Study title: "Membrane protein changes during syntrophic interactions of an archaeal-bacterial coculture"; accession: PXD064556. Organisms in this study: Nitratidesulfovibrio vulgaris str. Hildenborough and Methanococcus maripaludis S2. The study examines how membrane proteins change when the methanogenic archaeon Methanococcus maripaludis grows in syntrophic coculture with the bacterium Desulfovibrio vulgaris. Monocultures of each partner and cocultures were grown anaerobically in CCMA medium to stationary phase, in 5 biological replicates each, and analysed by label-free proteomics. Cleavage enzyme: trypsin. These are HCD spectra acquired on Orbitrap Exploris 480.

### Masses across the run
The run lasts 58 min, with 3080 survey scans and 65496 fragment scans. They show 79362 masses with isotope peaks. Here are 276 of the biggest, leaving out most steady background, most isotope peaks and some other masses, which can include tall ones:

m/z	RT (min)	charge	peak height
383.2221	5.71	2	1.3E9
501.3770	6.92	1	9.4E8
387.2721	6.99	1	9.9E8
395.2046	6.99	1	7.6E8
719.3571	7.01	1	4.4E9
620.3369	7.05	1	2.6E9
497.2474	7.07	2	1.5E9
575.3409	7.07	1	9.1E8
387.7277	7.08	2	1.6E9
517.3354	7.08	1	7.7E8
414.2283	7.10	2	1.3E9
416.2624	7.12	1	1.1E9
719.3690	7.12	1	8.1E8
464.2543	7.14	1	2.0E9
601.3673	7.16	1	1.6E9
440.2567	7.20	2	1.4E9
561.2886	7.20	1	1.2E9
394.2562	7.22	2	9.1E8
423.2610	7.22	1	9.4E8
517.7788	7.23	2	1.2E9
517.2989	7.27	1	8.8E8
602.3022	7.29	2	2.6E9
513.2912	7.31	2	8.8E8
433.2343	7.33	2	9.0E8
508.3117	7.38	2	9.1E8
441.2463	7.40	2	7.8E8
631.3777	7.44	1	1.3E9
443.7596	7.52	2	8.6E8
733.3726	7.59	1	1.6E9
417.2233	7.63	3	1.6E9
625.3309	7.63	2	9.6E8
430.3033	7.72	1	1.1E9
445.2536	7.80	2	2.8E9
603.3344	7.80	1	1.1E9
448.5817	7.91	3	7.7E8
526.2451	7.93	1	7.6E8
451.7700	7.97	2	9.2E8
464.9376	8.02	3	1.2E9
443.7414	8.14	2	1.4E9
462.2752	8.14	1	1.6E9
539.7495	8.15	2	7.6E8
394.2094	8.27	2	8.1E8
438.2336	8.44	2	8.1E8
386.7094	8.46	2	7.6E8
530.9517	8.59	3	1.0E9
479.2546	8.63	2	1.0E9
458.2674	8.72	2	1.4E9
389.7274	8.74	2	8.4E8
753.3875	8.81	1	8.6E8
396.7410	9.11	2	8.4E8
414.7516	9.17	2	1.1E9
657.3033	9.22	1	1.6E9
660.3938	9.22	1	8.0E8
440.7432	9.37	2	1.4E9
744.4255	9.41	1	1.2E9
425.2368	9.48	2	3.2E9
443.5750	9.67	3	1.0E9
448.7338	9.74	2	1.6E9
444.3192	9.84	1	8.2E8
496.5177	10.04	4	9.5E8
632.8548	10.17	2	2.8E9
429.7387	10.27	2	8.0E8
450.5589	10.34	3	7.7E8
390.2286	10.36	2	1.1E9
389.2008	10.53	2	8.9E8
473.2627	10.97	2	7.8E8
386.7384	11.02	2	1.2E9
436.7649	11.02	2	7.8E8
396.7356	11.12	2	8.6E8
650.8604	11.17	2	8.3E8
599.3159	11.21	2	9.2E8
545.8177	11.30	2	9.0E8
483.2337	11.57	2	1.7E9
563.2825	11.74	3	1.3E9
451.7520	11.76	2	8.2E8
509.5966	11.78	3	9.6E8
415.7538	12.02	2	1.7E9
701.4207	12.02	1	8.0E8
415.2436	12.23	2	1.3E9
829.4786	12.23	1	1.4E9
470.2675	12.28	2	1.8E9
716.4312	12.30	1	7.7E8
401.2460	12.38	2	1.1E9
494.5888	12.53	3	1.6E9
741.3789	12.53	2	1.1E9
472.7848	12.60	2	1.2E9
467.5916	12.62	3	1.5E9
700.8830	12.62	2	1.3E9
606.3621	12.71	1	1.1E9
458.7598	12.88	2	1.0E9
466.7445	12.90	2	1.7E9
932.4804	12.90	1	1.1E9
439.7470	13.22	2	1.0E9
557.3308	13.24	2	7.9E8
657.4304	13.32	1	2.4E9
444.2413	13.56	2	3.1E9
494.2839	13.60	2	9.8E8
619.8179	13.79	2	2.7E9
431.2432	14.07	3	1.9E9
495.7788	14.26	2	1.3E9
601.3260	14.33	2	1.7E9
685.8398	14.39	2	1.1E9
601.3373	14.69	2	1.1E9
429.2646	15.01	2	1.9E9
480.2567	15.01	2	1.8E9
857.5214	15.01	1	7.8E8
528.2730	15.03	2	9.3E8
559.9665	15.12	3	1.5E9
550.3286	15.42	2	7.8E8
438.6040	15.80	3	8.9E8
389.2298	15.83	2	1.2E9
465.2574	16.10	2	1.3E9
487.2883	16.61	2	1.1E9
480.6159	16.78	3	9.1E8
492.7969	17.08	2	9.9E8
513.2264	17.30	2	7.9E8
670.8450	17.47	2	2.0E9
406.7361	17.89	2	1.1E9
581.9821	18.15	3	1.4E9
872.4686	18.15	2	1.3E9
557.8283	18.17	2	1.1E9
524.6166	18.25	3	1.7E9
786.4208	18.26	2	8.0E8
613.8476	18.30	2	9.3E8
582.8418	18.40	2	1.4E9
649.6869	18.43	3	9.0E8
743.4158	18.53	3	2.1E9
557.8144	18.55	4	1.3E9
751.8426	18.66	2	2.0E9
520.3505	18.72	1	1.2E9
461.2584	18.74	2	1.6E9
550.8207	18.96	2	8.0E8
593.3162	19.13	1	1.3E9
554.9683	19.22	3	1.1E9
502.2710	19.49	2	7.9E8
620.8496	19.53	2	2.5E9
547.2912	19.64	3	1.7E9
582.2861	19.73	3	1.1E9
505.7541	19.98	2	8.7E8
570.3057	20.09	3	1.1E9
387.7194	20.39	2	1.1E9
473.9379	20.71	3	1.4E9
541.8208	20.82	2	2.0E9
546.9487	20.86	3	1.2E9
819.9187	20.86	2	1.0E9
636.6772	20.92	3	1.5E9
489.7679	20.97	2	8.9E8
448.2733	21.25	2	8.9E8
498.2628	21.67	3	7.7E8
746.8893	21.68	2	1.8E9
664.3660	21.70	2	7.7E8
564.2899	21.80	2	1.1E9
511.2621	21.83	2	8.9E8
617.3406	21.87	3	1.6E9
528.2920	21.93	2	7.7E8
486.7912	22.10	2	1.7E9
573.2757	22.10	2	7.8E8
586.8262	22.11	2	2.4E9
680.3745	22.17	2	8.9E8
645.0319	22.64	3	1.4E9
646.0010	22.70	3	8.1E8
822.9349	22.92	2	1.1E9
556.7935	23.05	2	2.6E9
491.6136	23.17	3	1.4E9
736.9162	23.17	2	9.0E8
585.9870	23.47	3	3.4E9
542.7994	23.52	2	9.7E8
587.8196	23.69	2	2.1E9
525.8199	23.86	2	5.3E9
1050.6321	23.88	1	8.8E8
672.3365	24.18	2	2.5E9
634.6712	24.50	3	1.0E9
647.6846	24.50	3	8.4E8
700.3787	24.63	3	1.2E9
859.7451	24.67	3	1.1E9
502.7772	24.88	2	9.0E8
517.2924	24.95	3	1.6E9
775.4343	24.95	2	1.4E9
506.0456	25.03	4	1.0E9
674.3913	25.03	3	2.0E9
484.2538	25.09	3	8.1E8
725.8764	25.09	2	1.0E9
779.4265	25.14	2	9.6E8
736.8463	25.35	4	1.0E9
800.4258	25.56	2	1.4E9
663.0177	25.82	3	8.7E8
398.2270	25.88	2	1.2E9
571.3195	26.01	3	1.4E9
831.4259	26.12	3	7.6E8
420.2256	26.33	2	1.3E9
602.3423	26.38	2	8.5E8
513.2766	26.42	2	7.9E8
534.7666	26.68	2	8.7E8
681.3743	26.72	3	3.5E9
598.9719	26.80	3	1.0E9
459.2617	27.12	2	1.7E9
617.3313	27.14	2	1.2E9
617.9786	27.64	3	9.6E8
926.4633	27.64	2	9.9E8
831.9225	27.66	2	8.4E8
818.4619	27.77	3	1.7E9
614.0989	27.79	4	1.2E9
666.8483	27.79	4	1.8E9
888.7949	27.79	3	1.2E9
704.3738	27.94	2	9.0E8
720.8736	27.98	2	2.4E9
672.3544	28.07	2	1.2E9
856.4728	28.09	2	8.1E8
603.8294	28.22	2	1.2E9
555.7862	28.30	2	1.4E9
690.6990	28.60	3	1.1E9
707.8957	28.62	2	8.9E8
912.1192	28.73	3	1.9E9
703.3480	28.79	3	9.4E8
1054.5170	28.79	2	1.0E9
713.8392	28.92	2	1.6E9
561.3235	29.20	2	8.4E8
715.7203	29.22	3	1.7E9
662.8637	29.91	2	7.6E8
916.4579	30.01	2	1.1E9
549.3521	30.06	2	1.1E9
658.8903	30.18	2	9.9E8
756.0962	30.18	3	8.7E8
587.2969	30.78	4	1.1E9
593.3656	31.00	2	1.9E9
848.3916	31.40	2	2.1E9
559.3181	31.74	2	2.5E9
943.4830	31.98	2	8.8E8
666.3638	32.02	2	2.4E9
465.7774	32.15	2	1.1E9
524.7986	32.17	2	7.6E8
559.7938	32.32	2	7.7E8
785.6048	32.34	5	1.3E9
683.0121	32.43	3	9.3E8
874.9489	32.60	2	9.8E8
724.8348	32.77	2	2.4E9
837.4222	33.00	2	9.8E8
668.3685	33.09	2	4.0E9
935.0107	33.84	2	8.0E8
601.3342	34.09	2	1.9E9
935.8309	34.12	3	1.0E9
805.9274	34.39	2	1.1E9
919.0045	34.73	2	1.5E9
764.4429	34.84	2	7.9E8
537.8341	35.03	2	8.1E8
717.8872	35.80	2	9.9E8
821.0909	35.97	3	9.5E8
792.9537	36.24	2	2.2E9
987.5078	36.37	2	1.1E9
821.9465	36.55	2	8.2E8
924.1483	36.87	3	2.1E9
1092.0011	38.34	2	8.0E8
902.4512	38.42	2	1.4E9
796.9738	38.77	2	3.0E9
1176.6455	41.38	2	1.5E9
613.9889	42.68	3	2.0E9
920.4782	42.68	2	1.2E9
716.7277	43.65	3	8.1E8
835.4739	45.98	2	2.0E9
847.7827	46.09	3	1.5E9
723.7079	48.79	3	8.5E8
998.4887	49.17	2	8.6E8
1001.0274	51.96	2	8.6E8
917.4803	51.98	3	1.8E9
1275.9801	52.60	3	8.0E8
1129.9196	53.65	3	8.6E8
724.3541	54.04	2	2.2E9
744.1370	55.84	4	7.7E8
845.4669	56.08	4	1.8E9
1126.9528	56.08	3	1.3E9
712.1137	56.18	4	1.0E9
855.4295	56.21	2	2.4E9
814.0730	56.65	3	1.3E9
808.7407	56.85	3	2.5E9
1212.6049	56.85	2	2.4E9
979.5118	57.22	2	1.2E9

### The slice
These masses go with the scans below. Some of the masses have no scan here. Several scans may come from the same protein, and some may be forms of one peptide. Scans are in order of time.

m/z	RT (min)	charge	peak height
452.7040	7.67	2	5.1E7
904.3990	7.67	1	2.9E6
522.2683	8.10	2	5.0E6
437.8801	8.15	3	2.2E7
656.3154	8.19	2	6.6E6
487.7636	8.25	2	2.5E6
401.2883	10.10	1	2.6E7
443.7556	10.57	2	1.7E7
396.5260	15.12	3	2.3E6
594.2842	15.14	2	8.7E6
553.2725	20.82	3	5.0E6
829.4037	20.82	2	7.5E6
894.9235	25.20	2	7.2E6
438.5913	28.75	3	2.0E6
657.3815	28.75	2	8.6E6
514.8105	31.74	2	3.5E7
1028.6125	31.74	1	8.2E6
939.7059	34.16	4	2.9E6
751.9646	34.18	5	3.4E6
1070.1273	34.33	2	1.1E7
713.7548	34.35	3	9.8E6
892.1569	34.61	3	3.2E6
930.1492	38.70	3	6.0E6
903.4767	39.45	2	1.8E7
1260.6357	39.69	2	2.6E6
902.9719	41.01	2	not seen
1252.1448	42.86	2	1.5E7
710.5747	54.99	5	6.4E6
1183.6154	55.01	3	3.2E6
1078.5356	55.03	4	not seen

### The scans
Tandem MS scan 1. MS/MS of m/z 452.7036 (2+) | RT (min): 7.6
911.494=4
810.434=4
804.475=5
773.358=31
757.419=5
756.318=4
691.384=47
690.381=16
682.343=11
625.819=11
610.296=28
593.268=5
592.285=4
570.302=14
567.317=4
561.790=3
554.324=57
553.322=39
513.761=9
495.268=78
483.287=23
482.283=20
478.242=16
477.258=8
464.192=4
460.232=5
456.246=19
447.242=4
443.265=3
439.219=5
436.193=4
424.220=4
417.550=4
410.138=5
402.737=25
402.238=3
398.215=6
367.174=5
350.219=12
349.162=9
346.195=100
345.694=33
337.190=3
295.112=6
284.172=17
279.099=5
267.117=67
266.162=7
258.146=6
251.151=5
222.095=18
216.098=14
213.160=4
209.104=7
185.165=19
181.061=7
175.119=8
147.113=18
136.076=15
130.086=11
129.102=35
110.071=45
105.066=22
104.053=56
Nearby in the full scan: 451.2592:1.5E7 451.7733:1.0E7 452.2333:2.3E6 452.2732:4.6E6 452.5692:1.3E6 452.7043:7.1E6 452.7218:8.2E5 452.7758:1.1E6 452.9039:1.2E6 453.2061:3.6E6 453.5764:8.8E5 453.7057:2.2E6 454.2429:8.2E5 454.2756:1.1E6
Proposed peptides: {"MYDPNHK": "firm, 99%"}
Protein: Flavoprotein domain-containing protein (MMP0204, Q6M0R5)
Annotation:
y1: 147.113
y2: 284.172
y3: 398.215
y4: 495.268
y5: 610.296
y6: 773.358
b2: 295.112
b3: 410.138
y1-H2O: 129.102
y1-NH3: 130.086
y2-H2O: 266.162
y4-H2O: 477.258
y4-NH3: 478.242
y5-H2O: 592.285
y5-NH3: 593.268
a2: 267.117
internal PNH: 349.162
internal DPNH: 464.192
M immonium: 104.053
H immonium: 110.071
Y immonium: 136.076
Apparently also in the isolation window: SQLDTKDKYEK, charge 3, m/z 452.23; its peaks: b2 216.098, y3 439.219, y4 567.317, y5 682.343, y6 810.434

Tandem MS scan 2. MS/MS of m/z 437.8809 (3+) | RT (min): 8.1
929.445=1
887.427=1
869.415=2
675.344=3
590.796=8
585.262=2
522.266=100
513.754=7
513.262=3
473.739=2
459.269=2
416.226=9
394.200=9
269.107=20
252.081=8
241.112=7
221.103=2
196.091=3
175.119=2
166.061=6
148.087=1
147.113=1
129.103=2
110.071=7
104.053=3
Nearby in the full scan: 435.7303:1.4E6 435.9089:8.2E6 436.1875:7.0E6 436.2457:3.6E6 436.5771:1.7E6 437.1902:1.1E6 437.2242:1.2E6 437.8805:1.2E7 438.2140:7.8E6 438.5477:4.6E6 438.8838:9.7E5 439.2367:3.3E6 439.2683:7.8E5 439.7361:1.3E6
Proposed peptides: {"MHPDRSELGNR": "firm, 99%"}
Protein: Glutamate--tRNA ligase (gltX, Q6LYI0)
Annotation:
y1: 175.119
y4: 459.269
y6: 675.344
y7++: 416.226
y8++: 473.739
y9++: 522.266
y10++: 590.796
y10+++: 394.200
b2: 269.107
y8-NH3: 929.445
y9-H2O++: 513.262
y9-NH3++: 513.754
a2: 241.112
internal PDRSE: 585.262
M immonium: 104.053
H immonium: 110.071

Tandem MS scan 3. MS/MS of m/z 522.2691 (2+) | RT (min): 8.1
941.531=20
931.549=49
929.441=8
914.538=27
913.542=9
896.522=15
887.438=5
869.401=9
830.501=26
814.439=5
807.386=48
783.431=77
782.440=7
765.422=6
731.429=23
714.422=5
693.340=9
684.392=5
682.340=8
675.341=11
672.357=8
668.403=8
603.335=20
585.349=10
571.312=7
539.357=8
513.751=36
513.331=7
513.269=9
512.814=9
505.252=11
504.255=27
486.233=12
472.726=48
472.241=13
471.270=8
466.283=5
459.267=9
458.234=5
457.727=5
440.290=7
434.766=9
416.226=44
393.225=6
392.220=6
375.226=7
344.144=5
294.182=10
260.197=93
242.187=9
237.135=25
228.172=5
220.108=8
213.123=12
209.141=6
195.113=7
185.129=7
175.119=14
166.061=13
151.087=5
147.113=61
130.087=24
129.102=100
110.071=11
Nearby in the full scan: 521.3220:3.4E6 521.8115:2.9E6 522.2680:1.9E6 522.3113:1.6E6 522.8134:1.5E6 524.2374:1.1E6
Compared with scan 2, this peptide measures about 268.10 Da lighter. Recurring here: that scan's y1, y4, y6 and y7++.
Proposed peptides: {"PDRSELGNR": "fair, 65%", "none of these": "speculative, 35%"}
Protein: Glutamate--tRNA ligase (gltX, Q6LYI0), if the peptide is right
Annotation:
y1: 175.119
y4: 459.267
y6: 675.341
y7++: 416.226
b8: 869.401
y8-NH3: 929.441
precursor-H2O++: 513.269
precursor-NH3++: 513.751

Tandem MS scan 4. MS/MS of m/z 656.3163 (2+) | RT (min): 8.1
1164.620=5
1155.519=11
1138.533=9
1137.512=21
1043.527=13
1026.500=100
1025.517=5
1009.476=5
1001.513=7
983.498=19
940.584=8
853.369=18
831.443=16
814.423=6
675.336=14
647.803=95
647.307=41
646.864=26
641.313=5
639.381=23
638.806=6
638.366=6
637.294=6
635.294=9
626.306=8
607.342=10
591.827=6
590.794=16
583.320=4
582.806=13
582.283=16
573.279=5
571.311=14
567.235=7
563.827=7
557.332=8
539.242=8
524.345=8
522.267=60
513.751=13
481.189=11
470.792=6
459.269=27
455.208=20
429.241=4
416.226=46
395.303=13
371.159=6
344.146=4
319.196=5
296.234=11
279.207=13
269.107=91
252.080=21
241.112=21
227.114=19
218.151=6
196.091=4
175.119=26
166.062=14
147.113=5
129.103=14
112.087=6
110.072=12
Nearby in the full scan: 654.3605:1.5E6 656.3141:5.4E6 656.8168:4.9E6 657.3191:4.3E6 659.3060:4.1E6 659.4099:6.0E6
The same neutral mass as scan 2, at another charge and at about the same time. Shared peaks include that scan's b2, y1, y4, y6, y7++, y9++ and y10++.
Proposed peptides: {"MHPDRSELGNR": "firm, 99%"}
Protein: Glutamate--tRNA ligase (gltX, Q6LYI0)
Annotation:
y1: 175.119
y4: 459.269
y6: 675.336
y7: 831.443
y7++: 416.226
y9: 1043.527
y9++: 522.267
y10++: 590.794
b2: 269.107
b4: 481.189
b5: 637.294
b7: 853.369
b10: 1137.512
y7-NH3: 814.423
y9-H2O: 1025.517
y9-NH3: 1026.500
y9-NH3++: 513.751
y10-NH3++: 582.283
a2: 241.112
precursor-H2O++: 647.307
precursor-NH3++: 647.803
H immonium: 110.072
R-NH3 immonium: 112.087

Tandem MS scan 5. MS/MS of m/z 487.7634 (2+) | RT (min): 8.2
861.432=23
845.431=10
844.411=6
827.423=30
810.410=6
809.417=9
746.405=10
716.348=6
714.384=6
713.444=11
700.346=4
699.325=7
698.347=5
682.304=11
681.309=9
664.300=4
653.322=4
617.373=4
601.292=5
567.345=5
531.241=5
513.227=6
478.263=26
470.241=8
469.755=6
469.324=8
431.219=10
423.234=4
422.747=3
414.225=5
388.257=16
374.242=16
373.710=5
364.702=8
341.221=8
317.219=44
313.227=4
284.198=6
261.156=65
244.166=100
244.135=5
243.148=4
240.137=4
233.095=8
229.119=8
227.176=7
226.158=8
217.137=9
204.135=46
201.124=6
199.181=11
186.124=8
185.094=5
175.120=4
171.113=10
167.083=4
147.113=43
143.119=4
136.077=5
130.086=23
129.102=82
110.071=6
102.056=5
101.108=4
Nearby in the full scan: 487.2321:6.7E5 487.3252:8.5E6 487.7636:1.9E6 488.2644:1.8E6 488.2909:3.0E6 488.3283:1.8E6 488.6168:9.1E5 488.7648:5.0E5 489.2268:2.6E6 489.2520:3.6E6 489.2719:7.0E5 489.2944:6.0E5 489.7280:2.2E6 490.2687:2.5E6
Proposed peptides: {"IDEKLDNK": "good, 95%"}
Protein: Glutamate--tRNA ligase (gltX, Q6LYI0)
Annotation:
y1: 147.113
y2: 261.156
y6: 746.405
y6++: 373.710
y7: 861.432
y7++: 431.219
b2: 229.119
y1-H2O: 129.102
y1-NH3: 130.086
y2-H2O: 243.148
y6-H2O++: 364.702
y7-NH3: 844.411
a2: 201.124
K immonium: 101.108
E immonium: 102.056

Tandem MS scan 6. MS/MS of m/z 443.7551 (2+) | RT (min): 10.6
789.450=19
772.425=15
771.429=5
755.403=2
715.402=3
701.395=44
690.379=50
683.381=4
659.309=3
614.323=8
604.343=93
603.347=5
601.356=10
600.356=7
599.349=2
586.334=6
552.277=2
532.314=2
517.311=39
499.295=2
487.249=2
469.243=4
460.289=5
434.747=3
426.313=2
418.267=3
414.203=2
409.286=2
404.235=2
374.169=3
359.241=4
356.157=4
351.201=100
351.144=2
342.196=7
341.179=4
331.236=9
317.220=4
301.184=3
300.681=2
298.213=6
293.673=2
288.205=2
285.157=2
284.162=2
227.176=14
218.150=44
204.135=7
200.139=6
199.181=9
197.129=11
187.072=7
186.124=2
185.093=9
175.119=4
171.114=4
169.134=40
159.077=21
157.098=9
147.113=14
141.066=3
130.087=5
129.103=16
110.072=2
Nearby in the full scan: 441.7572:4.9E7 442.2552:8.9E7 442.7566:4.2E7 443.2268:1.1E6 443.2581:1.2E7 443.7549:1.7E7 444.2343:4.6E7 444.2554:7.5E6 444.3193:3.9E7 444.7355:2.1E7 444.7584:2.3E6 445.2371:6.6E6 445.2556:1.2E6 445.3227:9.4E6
Proposed peptides: {"PVSANTLGK": "firm, 99%"}
Protein: Flavoprotein domain-containing protein (MMP0204, Q6M0R5)
Annotation:
y1: 147.113
y2: 204.135
y3: 317.220
y4: 418.267
y5: 532.314
y6: 603.347
y7: 690.379
y8: 789.450
b2: 197.129
b3: 284.162
b5: 469.243
b7: 683.381
y1-H2O: 129.103
y1-NH3: 130.087
y2-H2O: 186.124
y8-H2O: 771.429
y8-NH3: 772.425
b6-H2O: 552.277
a2: 169.134
precursor-H2O++: 434.747
internal SANT: 374.169

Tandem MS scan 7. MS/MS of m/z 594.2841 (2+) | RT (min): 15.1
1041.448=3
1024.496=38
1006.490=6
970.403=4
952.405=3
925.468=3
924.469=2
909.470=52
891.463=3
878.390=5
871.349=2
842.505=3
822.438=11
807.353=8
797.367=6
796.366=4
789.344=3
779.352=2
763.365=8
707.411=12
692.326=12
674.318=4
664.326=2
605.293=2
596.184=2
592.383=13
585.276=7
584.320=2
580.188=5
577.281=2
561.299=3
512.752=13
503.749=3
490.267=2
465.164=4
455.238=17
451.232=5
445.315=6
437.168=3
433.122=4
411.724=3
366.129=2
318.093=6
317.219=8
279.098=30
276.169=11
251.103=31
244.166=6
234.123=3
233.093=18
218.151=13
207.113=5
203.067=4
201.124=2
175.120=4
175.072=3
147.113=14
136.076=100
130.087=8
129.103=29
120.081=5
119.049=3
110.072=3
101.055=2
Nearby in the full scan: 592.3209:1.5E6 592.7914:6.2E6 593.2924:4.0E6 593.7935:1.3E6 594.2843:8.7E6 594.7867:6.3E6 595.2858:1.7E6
Proposed peptides: {"YDSDDFKVAK": "firm, 99%"}
Protein: Glutamate--tRNA ligase (gltX, Q6LYI0)
Annotation:
y1: 147.113
y2: 218.151
y3: 317.219
y4: 445.315
y5: 592.383
y6: 707.411
y7: 822.438
y7++: 411.724
y8: 909.470
y8++: 455.238
y9: 1024.496
y9++: 512.752
b2: 279.098
b3: 366.129
b5: 596.184
b7: 871.349
b9: 1041.448
y1-H2O: 129.103
y1-NH3: 130.087
y2-NH3: 201.124
y8-H2O: 891.463
y9-H2O: 1006.490
y9-H2O++: 503.749
b8-H2O: 952.405
a2: 251.103
precursor-H2O++: 585.276
internal DS-CO: 175.072
internal DS: 203.067
internal FK: 276.169
internal DSD: 318.093
internal DSDD: 433.122
internal SDDF: 465.164
internal DFKV: 490.267
F immonium: 120.081
Y immonium: 136.076

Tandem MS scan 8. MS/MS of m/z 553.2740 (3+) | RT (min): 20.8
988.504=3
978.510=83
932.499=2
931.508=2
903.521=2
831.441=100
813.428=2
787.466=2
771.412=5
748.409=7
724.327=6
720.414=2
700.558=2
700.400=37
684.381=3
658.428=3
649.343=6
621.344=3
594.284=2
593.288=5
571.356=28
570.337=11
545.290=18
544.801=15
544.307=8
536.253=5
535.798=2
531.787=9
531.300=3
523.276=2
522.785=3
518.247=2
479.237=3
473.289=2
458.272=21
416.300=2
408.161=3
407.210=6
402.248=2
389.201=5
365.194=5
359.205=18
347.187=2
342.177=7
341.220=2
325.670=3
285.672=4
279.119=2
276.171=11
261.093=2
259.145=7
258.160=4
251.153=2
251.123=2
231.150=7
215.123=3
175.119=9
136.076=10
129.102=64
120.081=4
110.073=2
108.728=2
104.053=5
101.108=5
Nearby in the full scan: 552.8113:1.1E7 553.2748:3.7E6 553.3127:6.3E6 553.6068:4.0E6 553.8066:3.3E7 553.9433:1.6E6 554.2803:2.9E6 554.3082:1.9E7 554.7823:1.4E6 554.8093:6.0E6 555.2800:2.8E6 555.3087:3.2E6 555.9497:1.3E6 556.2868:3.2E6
Proposed peptides: {"HINPMMYSNPAVQR": "good, 90%"}
Protein: Flavoprotein domain-containing protein (MMP0204, Q6M0R5)
Annotation:
y1: 175.119
y3: 402.248
y4: 473.289
y5: 570.337
y5++: 285.672
y6: 684.381
y7: 771.412
b2: 251.153
b3: 365.194
b5: 593.288
b6: 724.327
b3-H2O: 347.187
M immonium: 104.053
H immonium: 110.073
Y immonium: 136.076

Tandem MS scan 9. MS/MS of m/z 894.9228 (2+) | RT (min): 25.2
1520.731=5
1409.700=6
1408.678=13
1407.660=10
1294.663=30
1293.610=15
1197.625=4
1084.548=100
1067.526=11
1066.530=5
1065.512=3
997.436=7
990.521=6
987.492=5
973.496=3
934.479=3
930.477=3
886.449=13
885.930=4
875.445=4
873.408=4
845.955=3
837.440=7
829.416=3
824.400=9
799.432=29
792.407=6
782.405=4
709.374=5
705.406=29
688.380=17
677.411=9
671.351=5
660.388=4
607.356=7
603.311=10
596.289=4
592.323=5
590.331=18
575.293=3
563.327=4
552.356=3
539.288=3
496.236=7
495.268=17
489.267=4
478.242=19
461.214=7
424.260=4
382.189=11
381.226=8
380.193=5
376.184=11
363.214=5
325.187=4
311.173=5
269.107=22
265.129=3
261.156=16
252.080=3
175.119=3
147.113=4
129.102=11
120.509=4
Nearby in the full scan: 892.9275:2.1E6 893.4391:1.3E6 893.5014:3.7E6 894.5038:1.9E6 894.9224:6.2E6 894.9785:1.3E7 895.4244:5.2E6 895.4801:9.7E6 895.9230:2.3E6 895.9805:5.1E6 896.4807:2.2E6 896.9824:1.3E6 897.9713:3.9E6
Against scan 8, the neutral mass is about 131.03 Da heavier. Recurring here: that scan's y1. Shifted by that mass: scan 8's b2 to 382.189 (b3 here), b3 to 496.236 (b4 here).
Proposed peptides: {"MHINPMMYSNPAVQR": "good, 90%"}
Protein: Flavoprotein domain-containing protein (MMP0204, Q6M0R5)
Annotation:
y1: 175.119
y8: 934.479
y9: 1065.512
y11: 1293.610
y12: 1407.660
y13: 1520.731
y14++: 829.416
b2: 269.107
b3: 382.189
b4: 496.236
precursor-H2O++: 885.930

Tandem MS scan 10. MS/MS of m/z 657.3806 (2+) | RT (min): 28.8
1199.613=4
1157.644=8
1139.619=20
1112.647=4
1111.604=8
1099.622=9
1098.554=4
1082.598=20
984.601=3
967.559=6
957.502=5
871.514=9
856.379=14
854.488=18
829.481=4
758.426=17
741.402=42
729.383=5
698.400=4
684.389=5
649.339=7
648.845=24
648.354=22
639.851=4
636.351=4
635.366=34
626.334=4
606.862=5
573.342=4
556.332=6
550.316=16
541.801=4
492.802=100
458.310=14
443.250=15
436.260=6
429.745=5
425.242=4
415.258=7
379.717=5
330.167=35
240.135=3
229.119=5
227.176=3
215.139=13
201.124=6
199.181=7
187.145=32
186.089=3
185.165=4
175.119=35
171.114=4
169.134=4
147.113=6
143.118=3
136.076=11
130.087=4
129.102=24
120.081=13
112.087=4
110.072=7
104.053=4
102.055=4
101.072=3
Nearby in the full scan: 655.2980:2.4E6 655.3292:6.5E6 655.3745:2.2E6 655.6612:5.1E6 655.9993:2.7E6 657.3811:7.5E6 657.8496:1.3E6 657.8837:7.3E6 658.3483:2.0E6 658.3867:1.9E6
Proposed peptides: {"TLDLIGQLRER": "firm, 99%"}
Protein: Flavoprotein domain-containing protein (MMP0204, Q6M0R5)
Annotation:
y1: 175.119
y4: 573.342
y6: 758.426
y6++: 379.717
y7: 871.514
y7++: 436.260
y8: 984.601
y8++: 492.802
y9: 1099.622
y9++: 550.316
y10++: 606.862
b2: 215.139
b3: 330.167
b4: 443.250
b5: 556.332
b8: 854.488
y5-NH3: 684.389
y8-NH3: 967.559
y9-NH3: 1082.598
y9-NH3++: 541.801
b4-H2O: 425.242
a2: 187.145
a4: 415.258
internal IG-CO: 143.118
internal IG: 171.114
internal GQ: 186.089
internal LI-CO: 199.181
internal LD-CO: 201.124
internal LI: 227.176
internal LD: 229.119
Q immonium: 101.072
E immonium: 102.055
R-NH3 immonium: 112.087

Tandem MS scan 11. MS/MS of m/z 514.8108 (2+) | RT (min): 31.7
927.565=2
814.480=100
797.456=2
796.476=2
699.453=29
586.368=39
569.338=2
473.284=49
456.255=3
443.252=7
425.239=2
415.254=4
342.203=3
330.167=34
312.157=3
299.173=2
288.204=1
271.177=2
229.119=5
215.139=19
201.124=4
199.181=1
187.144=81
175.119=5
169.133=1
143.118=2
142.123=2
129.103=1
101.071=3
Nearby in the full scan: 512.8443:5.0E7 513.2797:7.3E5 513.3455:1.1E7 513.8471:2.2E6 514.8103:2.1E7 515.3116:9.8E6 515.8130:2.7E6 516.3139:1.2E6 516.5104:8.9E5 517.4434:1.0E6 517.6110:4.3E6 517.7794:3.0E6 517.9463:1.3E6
Compared with scan 10, this peptide measures about 285.14 Da lighter. Shared peaks include that scan's b2, b3, b4 and y1. Moved by the same mass: scan 10's y4 to 288.204 (y2 here), y6 to 473.284 (y4 here), y7 to 586.368 (y5 here), y8 to 699.453 (y6 here), y9 to 814.480 (y7 here).
Proposed peptides: {"TLDLIGQLR": "firm, 99%"}
Protein: Flavoprotein domain-containing protein (MMP0204, Q6M0R5)
Annotation:
y1: 175.119
y2: 288.204
y4: 473.284
y5: 586.368
y6: 699.453
y7: 814.480
y8: 927.565
b2: 215.139
b3: 330.167
b4: 443.252
y2-NH3: 271.177
y4-NH3: 456.255
y5-NH3: 569.338
y7-H2O: 796.476
y7-NH3: 797.456
b3-H2O: 312.157
b4-H2O: 425.239
a2: 187.144
a4: 415.254
internal LD-CO: 201.124
internal LD: 229.119
internal IGQ: 299.173
internal LDL: 342.203
Q immonium: 101.071

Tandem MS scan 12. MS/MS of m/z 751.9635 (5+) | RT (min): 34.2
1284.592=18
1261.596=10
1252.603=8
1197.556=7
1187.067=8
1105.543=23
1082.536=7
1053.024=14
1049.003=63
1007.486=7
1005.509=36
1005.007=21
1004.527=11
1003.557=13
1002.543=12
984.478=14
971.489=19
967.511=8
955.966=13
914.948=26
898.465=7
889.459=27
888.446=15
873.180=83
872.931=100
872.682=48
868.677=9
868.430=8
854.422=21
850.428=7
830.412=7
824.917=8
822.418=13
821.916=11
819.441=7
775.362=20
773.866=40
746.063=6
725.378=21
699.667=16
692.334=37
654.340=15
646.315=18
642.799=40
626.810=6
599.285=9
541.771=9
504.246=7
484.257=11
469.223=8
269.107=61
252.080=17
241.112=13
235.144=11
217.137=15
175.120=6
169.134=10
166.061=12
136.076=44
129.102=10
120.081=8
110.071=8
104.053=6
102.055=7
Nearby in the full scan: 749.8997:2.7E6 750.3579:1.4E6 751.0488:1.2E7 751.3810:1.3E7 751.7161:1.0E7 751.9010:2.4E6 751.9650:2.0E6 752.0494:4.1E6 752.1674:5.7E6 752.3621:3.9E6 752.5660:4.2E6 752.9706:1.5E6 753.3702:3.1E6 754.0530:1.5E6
Proposed peptides: {"MHPDRSELGNRELLFDGEIYVSDDLEAGKMYR": "firm, 99%"}
Protein: Glutamate--tRNA ligase (gltX, Q6LYI0)
Annotation:
y1: 175.120
y3: 469.223
y5: 654.340
y6: 725.378
y7: 854.422
y8: 967.511
y8++: 484.257
y9: 1082.536
y9++: 541.771
y10: 1197.556
y10++: 599.285
y11: 1284.592
y11++: 642.799
y12++: 692.334
y13++: 773.866
y14++: 830.412
b2: 269.107
b14++: 824.917
b16++: 955.966
b17++: 984.478
b18++: 1049.003
b18+++: 699.667
b19++: 1105.543
b20++: 1187.067
a2: 241.112
precursor+++: 1252.603
E immonium: 102.055
M immonium: 104.053
H immonium: 110.071
F immonium: 120.081
Y immonium: 136.076

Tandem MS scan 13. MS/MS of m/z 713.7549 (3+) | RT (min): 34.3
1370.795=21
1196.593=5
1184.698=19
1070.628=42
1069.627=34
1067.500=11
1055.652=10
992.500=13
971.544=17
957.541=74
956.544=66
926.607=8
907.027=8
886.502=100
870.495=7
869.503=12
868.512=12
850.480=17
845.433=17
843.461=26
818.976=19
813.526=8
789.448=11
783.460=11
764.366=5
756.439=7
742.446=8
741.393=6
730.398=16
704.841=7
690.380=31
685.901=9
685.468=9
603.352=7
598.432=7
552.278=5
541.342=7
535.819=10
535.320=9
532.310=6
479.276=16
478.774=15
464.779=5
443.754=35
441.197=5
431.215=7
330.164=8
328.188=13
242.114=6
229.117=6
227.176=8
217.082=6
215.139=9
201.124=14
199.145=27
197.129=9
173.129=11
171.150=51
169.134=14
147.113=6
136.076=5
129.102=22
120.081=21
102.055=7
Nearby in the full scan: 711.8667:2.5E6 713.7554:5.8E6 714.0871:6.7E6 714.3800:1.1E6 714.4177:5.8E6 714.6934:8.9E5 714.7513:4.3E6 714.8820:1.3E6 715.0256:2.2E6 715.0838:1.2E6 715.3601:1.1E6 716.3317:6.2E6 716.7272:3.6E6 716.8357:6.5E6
Compared with scan 6, the neutral mass is about 1252.75 Da heavier. Recurring here: that scan's y1, y5, y6, y7 and y8.
Proposed peptides: {"SLSQKADLLILAPVSANTLGK": "firm, 99%"}
Protein: Flavoprotein domain-containing protein (MMP0204, Q6M0R5)
Annotation:
y1: 147.113
y5: 532.310
y6: 603.352
y7: 690.380
y8: 789.448
y9: 886.502
y9++: 443.754
y10: 957.541
y10++: 479.276
y11: 1070.628
y11++: 535.819
b2: 201.124
b8: 843.461
b9: 956.544
b9++: 478.774
b10: 1069.627
b10++: 535.320
y1-H2O: 129.102
a2: 173.129
internal PV-CO: 169.134
internal PV: 197.129
internal TL: 215.139
internal LL: 227.176
internal DL: 229.117
Apparently also in the isolation window: VVEISEISVEEIQSPILKK, charge 3, m/z 714.08; its peaks: b2 199.145, b3 328.188, y5 598.432, y6 685.468, y7 813.526, y8 926.607, y9 1055.652, y10 1184.698, y12 1370.795

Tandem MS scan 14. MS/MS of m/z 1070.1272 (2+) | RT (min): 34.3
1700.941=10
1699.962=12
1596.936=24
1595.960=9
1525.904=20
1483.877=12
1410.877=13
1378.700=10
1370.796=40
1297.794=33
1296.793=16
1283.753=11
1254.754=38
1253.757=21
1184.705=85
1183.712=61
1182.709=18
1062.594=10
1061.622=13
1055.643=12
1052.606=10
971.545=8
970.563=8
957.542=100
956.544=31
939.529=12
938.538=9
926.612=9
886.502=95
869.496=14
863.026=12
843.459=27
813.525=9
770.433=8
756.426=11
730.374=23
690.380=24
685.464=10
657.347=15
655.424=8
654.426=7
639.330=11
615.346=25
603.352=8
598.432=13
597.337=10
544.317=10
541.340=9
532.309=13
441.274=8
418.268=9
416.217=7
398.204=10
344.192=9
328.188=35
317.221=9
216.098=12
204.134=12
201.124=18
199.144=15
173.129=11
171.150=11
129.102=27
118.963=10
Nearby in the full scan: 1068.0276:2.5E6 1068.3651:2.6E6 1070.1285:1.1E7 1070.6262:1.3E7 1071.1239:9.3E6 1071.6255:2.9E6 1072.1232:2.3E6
The same neutral mass as scan 13, at another charge and at about the same time. Recurring here: that scan's b2, b8, b9, y5, y6, y7, y9 and y10.
Proposed peptides: {"SLSQKADLLILAPVSANTLGK": "firm, 99%"}
Protein: Flavoprotein domain-containing protein (MMP0204, Q6M0R5)
Annotation:
y2: 204.134
y3: 317.221
y4: 418.268
y5: 532.309
y6: 603.352
y7: 690.380
y9: 886.502
y10: 957.542
y12: 1183.712
y13: 1296.793
y16: 1595.960
b2: 201.124
b4: 416.217
b5: 544.317
b6: 615.346
b7: 730.374
b8: 843.459
b9: 956.544
b11: 1182.709
b12: 1253.757
y1-H2O: 129.102
b4-H2O: 398.204
b6-H2O: 597.337
b9-H2O: 938.538
b9-NH3: 939.529
b10-NH3: 1052.606
a2: 173.129
precursor-NH3++: 1061.622
internal SQ: 216.098
internal SQK: 344.192
Apparently also in the isolation window: VVEISEISVEEIQSPILKK, charge 2, m/z 1070.61; its peaks: b2 199.144, b3 328.188, b4 441.274, y5 598.432, b6 657.347, y6 685.464, b7 770.433, y7 813.525, y8 926.612, y9 1055.643, y11 1283.753, y12 1370.796, y13 1483.877, y15 1699.962

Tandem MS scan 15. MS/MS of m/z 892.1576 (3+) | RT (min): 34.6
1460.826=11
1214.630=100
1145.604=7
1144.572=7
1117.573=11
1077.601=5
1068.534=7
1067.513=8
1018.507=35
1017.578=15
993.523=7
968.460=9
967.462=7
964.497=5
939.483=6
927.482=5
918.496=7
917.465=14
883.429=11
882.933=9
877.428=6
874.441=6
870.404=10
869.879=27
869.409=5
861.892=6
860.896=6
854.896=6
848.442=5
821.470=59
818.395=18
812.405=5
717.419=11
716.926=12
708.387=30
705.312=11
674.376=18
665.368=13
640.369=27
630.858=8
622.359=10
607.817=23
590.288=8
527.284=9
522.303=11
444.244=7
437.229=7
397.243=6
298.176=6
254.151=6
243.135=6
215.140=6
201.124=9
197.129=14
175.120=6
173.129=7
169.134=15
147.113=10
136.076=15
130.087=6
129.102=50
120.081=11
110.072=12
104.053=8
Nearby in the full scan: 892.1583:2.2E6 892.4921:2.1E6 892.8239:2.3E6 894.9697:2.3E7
Proposed peptides: {"ASIIHWIPVKDSIPVTVIDENAEK": "firm, 99%"}
Protein: Glutamate--tRNA ligase (gltX, Q6LYI0)
Annotation:
y1: 147.113
y5: 590.288
y6: 705.312
y7: 818.395
y8: 917.465
y9: 1018.507
y10: 1117.573
y11: 1214.630
y11++: 607.817
y17++: 927.482
y20++: 1145.604
b5: 522.303
b6: 708.387
b7: 821.470
b9: 1017.578
b11++: 630.858
b12++: 674.376
b13: 1460.826
y1-H2O: 129.102
y1-NH3: 130.087
y17-H2O++: 918.496
b3-H2O: 254.151
b12-H2O++: 665.368
internal PV-CO: 169.134
internal SI-CO: 173.129
internal PV: 197.129
internal SI: 201.124
internal SIP: 298.176
internal SIPV: 397.243
internal IHW: 437.229
internal KDSI: 444.244
internal PVKDS: 527.284
internal PVKDSI: 640.369
H immonium: 110.072

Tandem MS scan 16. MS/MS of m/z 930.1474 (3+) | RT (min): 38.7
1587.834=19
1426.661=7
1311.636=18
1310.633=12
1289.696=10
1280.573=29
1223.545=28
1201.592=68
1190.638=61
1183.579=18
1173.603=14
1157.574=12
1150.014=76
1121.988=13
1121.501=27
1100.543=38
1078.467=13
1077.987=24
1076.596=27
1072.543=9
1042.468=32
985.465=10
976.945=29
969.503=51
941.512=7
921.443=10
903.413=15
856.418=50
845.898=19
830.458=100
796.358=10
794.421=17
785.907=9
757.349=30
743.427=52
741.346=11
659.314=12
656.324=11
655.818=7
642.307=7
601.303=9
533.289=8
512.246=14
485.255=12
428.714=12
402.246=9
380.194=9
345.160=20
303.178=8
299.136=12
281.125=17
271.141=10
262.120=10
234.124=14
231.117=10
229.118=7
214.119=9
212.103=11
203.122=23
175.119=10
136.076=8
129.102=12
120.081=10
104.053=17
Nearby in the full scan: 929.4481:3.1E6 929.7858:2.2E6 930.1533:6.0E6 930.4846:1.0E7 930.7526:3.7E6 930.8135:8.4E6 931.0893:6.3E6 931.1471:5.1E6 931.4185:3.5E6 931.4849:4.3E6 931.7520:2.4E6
Proposed peptides: {"ERGAEVDVIMTPNSVNFVSPLMVQR": "firm, 99%"}
Protein: Flavoprotein domain-containing protein (MMP0204, Q6M0R5)
Annotation:
y1: 175.119
y2: 303.178
y3: 402.246
y4: 533.289
y6: 743.427
y7: 830.458
y9: 1076.596
y10: 1190.638
y11: 1289.696
y14: 1587.834
y14++: 794.421
b7: 757.349
b8: 856.418
b8++: 428.714
b9: 969.503
b9++: 485.255
b10: 1100.543
b11: 1201.592
b11++: 601.303
y10-NH3: 1173.603
y14-NH3++: 785.907
b11-H2O: 1183.579
b17-H2O++: 921.443
a9: 941.512
a10: 1072.543
internal MV-CO: 203.122
internal PN: 212.103
internal VN: 214.119
internal EV: 229.118
internal MV: 231.117
internal NF-CO: 234.124
internal NF: 262.120
internal PNS-H2O: 281.125
internal PNS: 299.136
internal PNSVN: 512.246
internal PNSVNF: 659.314
M immonium: 104.053
F immonium: 120.081

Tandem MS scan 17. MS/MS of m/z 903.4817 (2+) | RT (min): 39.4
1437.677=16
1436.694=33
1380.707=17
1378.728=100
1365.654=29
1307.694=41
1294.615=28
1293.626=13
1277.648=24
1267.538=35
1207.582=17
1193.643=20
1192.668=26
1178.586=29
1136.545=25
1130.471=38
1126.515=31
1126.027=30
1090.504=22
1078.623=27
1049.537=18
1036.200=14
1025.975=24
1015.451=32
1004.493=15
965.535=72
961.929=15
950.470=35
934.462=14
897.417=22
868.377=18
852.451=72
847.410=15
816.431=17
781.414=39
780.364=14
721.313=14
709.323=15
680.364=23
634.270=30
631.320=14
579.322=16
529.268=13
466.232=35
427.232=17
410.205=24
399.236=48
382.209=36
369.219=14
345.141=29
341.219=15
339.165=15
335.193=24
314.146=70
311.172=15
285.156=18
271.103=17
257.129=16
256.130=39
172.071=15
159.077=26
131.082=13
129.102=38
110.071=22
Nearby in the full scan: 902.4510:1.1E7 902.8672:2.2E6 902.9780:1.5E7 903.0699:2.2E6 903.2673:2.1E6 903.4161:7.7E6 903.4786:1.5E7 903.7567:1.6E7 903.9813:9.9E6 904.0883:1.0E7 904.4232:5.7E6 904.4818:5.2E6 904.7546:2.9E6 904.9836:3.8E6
Proposed peptides: {"AANGIADNLLATTIMSTK picked at isotope +1": "firm, 99%"}
Protein: Flavoprotein domain-containing protein (MMP0204, Q6M0R5)
Annotation:
y3: 335.193
y4: 466.232
y5: 579.322
y6: 680.364
y7: 781.414
y8: 852.451
y9: 965.535
y10: 1078.623
y11: 1192.668
y12: 1307.694
y13: 1378.728
b3: 257.129
b4: 314.146
b5: 427.232
y1-H2O: 129.102
b5-NH3: 410.205
b8-H2O: 709.323
a5: 399.236
internal NGI: 285.156
internal NLL: 341.219

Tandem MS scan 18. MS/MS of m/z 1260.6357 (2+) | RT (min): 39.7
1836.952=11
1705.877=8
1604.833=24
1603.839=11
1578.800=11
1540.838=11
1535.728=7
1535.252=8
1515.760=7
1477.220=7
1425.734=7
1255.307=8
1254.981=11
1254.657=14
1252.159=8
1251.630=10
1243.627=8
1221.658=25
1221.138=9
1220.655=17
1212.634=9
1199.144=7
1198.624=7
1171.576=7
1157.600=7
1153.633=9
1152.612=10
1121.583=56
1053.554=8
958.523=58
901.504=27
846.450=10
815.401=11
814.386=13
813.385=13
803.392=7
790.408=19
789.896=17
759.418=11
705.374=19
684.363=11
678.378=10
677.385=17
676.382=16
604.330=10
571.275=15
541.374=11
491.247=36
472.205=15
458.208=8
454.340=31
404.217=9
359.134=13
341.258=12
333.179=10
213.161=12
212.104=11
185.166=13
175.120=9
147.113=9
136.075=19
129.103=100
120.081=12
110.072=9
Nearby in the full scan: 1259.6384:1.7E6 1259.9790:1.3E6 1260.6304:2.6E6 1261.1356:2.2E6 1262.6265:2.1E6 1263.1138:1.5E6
Proposed peptides: {"GAEVDVIMTPN(+0.98)SVNFVSPLM(+15.99)VQR": "tentative, 45%", "GAEVDVIMTPNSVN(+0.98)FVSPLM(+15.99)VQR": "speculative, 35%", "none of these": "speculative, 20%"}
Protein: Flavoprotein domain-containing protein (MMP0204, Q6M0R5), if the peptide is right
Annotation, assuming the first:
y1: 175.120
y6: 759.418
y7: 846.450
y14: 1604.833
y15: 1705.877
b5: 472.205
b6: 571.275
b7: 684.363
b8: 815.401
precursor-H2O++: 1251.630
F immonium: 120.081

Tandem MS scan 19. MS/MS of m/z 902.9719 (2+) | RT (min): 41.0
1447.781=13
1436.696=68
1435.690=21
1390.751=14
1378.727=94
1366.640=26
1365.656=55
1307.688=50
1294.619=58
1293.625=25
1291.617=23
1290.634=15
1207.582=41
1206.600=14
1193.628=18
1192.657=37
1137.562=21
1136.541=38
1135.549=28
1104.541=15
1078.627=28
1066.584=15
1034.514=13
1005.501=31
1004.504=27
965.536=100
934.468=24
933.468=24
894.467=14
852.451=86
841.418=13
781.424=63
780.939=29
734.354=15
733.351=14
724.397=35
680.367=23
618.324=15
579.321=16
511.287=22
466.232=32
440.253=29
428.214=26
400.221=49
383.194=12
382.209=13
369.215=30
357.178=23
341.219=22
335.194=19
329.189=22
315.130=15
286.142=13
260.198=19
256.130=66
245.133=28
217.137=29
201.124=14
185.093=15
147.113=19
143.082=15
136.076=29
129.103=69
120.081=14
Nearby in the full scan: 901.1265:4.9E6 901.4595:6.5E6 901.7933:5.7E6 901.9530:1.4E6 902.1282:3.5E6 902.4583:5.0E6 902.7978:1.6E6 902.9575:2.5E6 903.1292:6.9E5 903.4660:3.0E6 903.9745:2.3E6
Proposed peptides: {"AANGIADNLLATTIMSTK": "good, 90%"}
Protein: Flavoprotein domain-containing protein (MMP0204, Q6M0R5)
Annotation:
y1: 147.113
y3: 335.194
y4: 466.232
y5: 579.321
y6: 680.367
y7: 781.424
y8: 852.451
y9: 965.536
y10: 1078.627
y11: 1192.657
y12: 1307.688
y13: 1378.727
b2: 143.082
y1-H2O: 129.103
precursor-NH3++: 894.467
internal NLL: 341.219
internal GIAD: 357.178
Apparently also in the isolation window: SPAIAASAMATVDELSGGR, charge 2, m/z 902.45; its peaks: b2 185.093, b3 256.130, b4 369.215, b5 440.253, b6 511.287, y6 618.324, y7 733.351, y9 933.468, y10 1004.504, y11 1135.549, y15 1435.690

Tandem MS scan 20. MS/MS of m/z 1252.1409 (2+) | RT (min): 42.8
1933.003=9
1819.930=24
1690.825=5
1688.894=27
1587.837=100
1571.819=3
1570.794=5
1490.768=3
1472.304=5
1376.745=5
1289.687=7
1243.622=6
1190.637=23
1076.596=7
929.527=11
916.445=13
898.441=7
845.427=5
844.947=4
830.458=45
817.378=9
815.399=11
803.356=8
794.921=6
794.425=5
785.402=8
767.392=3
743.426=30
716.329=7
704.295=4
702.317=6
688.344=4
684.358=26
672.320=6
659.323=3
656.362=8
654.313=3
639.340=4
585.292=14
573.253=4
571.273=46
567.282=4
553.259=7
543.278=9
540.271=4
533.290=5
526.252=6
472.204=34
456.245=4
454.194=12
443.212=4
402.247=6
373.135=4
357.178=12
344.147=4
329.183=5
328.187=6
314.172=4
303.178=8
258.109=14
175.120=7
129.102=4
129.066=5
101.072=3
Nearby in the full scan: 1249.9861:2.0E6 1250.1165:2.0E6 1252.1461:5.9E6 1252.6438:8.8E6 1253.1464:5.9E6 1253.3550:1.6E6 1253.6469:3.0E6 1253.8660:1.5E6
Relative to scan 16, this peptide measures about 285.15 Da lighter. The peaks in common include that scan's y3, y4, y6, y7, y9, y10, y14 and y14++. Shifted by that mass: scan 16's b7 to 472.204 (b5 here), b8 to 571.273 (b6 here), b9 to 684.358 (b7 here), b10 to 815.399 (b8 here), b11 to 916.445 (b9 here).
Proposed peptides: {"GAEVDVIMTPNSVNFVSPLMVQR": "firm, 99%"}
Protein: Flavoprotein domain-containing protein (MMP0204, Q6M0R5)
Annotation:
y1: 175.120
y2: 303.178
y3: 402.247
y4: 533.290
y6: 743.426
y7: 830.458
y8: 929.527
y9: 1076.596
y10: 1190.637
y12: 1376.745
y13: 1490.768
y14: 1587.837
y14++: 794.425
y15: 1688.894
y15++: 844.947
y16: 1819.930
y17: 1933.003
b2: 129.066
b3: 258.109
b4: 357.178
b5: 472.204
b6: 571.273
b7: 684.358
b8: 815.399
b9: 916.445
y14-NH3: 1570.794
b5-H2O: 454.194
b6-H2O: 553.259
b9-H2O: 898.441
a2: 101.072
a4: 329.183
a6: 543.278
a7: 656.362
precursor-NH3++: 1243.622
internal VDV: 314.172
internal DVI: 328.187
internal EVD: 344.147
internal EVDV: 443.212
y14++ isotope: 794.921

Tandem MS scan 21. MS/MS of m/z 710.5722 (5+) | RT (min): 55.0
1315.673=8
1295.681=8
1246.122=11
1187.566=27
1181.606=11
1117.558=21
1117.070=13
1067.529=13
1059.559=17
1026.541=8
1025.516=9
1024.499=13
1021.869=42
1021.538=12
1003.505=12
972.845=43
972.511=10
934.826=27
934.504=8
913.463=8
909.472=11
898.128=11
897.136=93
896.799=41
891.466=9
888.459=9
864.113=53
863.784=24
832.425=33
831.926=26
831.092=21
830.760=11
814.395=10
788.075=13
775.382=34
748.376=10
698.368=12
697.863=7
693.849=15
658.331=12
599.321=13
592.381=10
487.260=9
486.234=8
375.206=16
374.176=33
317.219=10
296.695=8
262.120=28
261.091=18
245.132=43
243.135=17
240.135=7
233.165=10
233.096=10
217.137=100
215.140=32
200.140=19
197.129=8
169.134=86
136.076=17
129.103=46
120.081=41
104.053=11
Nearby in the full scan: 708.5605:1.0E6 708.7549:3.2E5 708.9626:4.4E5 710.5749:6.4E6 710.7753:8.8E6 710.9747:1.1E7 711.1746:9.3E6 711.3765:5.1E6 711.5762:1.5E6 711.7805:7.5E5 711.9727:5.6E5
Compared with scan 7, the neutral mass is about 2361.27 Da heavier. Shared peaks include that scan's y3, y5, y8 and y9.
Proposed peptides: {"LMELFNIVVEKVENDIIYAKYDSDDFKVAK": "firm, 99%"}
Protein: Glutamate--tRNA ligase (gltX, Q6LYI0)
Annotation:
y3: 317.219
y5: 592.381
y5++: 296.695
y8: 909.472
y9: 1024.499
y10: 1187.566
y11: 1315.673
y11++: 658.331
y12++: 693.849
y13++: 775.382
y14++: 831.926
y15++: 888.459
y18++: 1067.529
y19++: 1117.070
y21+++: 830.760
y22+++: 863.784
y23+++: 896.799
y24+++: 934.504
y25+++: 972.511
y26+++: 1021.538
b2: 245.132
b3: 374.176
b4: 487.260
b6: 748.376
y1-H2O: 129.103
y2-H2O: 200.140
y8-H2O: 891.466
a2: 217.137
internal EL-CO: 215.140
internal ME-CO: 233.096
internal EL: 243.135
internal ME: 261.091
internal FN: 262.120
internal LFN: 375.206
M immonium: 104.053
F immonium: 120.081
Y immonium: 136.076
y21+++ isotope: 831.092
y14++ isotope: 832.425
y22+++ isotope: 864.113
y23+++ isotope: 897.136
y26+++ isotope: 1021.869

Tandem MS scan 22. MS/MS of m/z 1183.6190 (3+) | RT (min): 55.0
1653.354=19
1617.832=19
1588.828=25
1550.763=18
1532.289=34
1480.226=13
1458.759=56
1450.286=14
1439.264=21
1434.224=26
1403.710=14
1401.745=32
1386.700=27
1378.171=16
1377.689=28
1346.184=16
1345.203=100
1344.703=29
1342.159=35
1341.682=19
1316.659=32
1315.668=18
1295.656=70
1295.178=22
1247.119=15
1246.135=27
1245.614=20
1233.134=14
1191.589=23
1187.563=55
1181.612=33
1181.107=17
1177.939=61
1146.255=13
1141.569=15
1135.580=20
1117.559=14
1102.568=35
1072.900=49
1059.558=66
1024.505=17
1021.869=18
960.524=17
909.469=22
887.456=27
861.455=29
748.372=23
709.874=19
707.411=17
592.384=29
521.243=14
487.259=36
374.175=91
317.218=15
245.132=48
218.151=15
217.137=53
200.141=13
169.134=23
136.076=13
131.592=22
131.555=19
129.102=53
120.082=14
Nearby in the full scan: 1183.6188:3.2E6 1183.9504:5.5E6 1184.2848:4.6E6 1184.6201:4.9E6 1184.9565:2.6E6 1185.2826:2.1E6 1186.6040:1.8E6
The same neutral mass as scan 21, at another charge and at about the same time. Shared peaks include that scan's b4, b6, y3, y5, y8, y9, y10 and y11.
Proposed peptides: {"LMELFNIVVEKVENDIIYAKYDSDDFKVAK": "firm, 99%"}
Protein: Glutamate--tRNA ligase (gltX, Q6LYI0)
Annotation:
y2: 218.151
y3: 317.218
y5: 592.384
y6: 707.411
y8: 909.469
y9: 1024.505
y10: 1187.563
y11: 1315.668
y12: 1386.700
y20++: 1181.107
y21++: 1245.614
y22++: 1295.178
y23++: 1344.703
b2: 245.132
b3: 374.175
b4: 487.259
b6: 748.372
b7: 861.455
b8: 960.524
b15++: 887.456
y1-H2O: 129.102
y2-H2O: 200.141
a2: 217.137
precursor-NH3+++: 1177.939
internal MELF: 521.243
F immonium: 120.082
Y immonium: 136.076
y20++ isotope: 1181.612

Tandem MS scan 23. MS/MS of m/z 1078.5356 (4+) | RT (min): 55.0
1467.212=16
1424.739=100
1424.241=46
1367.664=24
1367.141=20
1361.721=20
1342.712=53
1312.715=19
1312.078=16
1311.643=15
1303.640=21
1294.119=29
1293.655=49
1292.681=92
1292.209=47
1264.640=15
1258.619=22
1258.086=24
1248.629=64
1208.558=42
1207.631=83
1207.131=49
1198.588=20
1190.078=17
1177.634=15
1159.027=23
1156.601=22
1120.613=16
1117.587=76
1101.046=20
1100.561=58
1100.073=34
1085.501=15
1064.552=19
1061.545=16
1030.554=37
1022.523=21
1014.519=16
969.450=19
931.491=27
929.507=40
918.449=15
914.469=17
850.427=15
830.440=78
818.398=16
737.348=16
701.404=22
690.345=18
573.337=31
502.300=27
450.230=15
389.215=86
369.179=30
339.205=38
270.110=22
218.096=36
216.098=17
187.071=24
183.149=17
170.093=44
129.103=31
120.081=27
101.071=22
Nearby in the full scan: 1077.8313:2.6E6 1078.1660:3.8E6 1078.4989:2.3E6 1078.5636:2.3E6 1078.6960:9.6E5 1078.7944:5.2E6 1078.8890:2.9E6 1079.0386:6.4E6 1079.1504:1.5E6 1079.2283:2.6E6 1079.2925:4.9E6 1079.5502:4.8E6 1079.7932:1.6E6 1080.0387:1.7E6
Proposed peptides: {"QLKEDGFIFVDNGNEETPSKFPEISQIMSTVEQALNQK": "fair, 65%", "QLKEDGFIFVDNGNEETPSKFPEISQIMSTVEQAINQK": "speculative, 25%"}
Protein: Flavoprotein domain-containing protein (MMP0204, Q6M0R5)
Annotation, assuming the first:
y3: 389.215
y4: 502.300
y5: 573.337
y6: 701.404
y7: 830.440
y8: 929.507
y9: 1030.554
y10: 1117.587
y11: 1248.629
y12: 1361.721
b7: 818.398
b8: 931.491
b10: 1177.634
b21++: 1198.588
y1-H2O: 129.103
y10-NH3: 1100.561
b8-NH3: 914.469
b9-NH3: 1061.545
b21-NH3++: 1190.078
b26-NH3++: 1467.212
a1: 101.071
F immonium: 120.081

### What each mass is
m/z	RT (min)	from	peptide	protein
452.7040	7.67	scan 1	MYDPNHK	Flavoprotein domain-containing protein (Q6M0R5)
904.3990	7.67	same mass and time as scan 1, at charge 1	MYDPNHK	Flavoprotein domain-containing protein (Q6M0R5)
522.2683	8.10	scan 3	PDRSELGNR (uncertain)	gltX, if the peptide is right
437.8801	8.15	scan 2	MHPDRSELGNR	gltX
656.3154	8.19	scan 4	MHPDRSELGNR	gltX
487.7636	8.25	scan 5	IDEKLDNK	gltX
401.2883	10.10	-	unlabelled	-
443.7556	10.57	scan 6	PVSANTLGK	Flavoprotein domain-containing protein (Q6M0R5)
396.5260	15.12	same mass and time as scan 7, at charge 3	YDSDDFKVAK	gltX
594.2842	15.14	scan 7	YDSDDFKVAK	gltX
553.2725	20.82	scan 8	HINPMMYSNPAVQR	Flavoprotein domain-containing protein (Q6M0R5)
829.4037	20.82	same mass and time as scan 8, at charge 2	HINPMMYSNPAVQR	Flavoprotein domain-containing protein (Q6M0R5)
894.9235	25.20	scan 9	MHINPMMYSNPAVQR	Flavoprotein domain-containing protein (Q6M0R5)
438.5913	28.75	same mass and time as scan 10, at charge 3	TLDLIGQLRER	Flavoprotein domain-containing protein (Q6M0R5)
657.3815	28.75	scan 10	TLDLIGQLRER	Flavoprotein domain-containing protein (Q6M0R5)
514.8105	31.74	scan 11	TLDLIGQLR	Flavoprotein domain-containing protein (Q6M0R5)
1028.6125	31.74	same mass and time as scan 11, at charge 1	TLDLIGQLR	Flavoprotein domain-containing protein (Q6M0R5)
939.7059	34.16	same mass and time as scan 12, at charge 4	MHPDRSELGNRELLFDGEIYVSDDLEAGKMYR	gltX
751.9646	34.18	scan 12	MHPDRSELGNRELLFDGEIYVSDDLEAGKMYR	gltX
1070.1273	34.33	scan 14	SLSQKADLLILAPVSANTLGK	Flavoprotein domain-containing protein (Q6M0R5)
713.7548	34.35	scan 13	SLSQKADLLILAPVSANTLGK	Flavoprotein domain-containing protein (Q6M0R5)
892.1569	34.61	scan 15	ASIIHWIPVKDSIPVTVIDENAEK	gltX
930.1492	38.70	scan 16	ERGAEVDVIMTPNSVNFVSPLMVQR	Flavoprotein domain-containing protein (Q6M0R5)
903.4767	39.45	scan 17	AANGIADNLLATTIMSTK picked at isotope +1	Flavoprotein domain-containing protein (Q6M0R5)
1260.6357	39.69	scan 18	GAEVDVIMTPN(+0.98)SVNFVSPLM(+15.99)VQR (only a guess)	Flavoprotein domain-containing protein (Q6M0R5), if the peptide is right
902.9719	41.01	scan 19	AANGIADNLLATTIMSTK	Flavoprotein domain-containing protein (Q6M0R5)
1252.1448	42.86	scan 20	GAEVDVIMTPNSVNFVSPLMVQR	Flavoprotein domain-containing protein (Q6M0R5)
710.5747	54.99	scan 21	LMELFNIVVEKVENDIIYAKYDSDDFKVAK	gltX
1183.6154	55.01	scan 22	LMELFNIVVEKVENDIIYAKYDSDDFKVAK	gltX
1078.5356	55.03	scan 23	QLKEDGFIFVDNGNEETPSKFPEISQIMSTVEQALNQK (I or L uncertain)	Flavoprotein domain-containing protein (Q6M0R5)

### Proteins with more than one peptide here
- Scans 1, 6, 8, 9, 10, 11, 13, 14, 16, 17, 19, 20 and 23: 11 peptides of Flavoprotein domain-containing protein (MMP0204, Q6M0R5). These scans cover residues 20-53, 69-114, 121-135 and 139-176 of its 176 residues. Scan 18 may belong here too.
- Scans 2, 4, 5, 7, 12, 15, 21 and 22: 6 peptides of Glutamate--tRNA ligase (gltX, Q6LYI0). These scans cover residues 424-485, 489-512 and 540-547 of its 555 residues. Scan 3 may belong here too.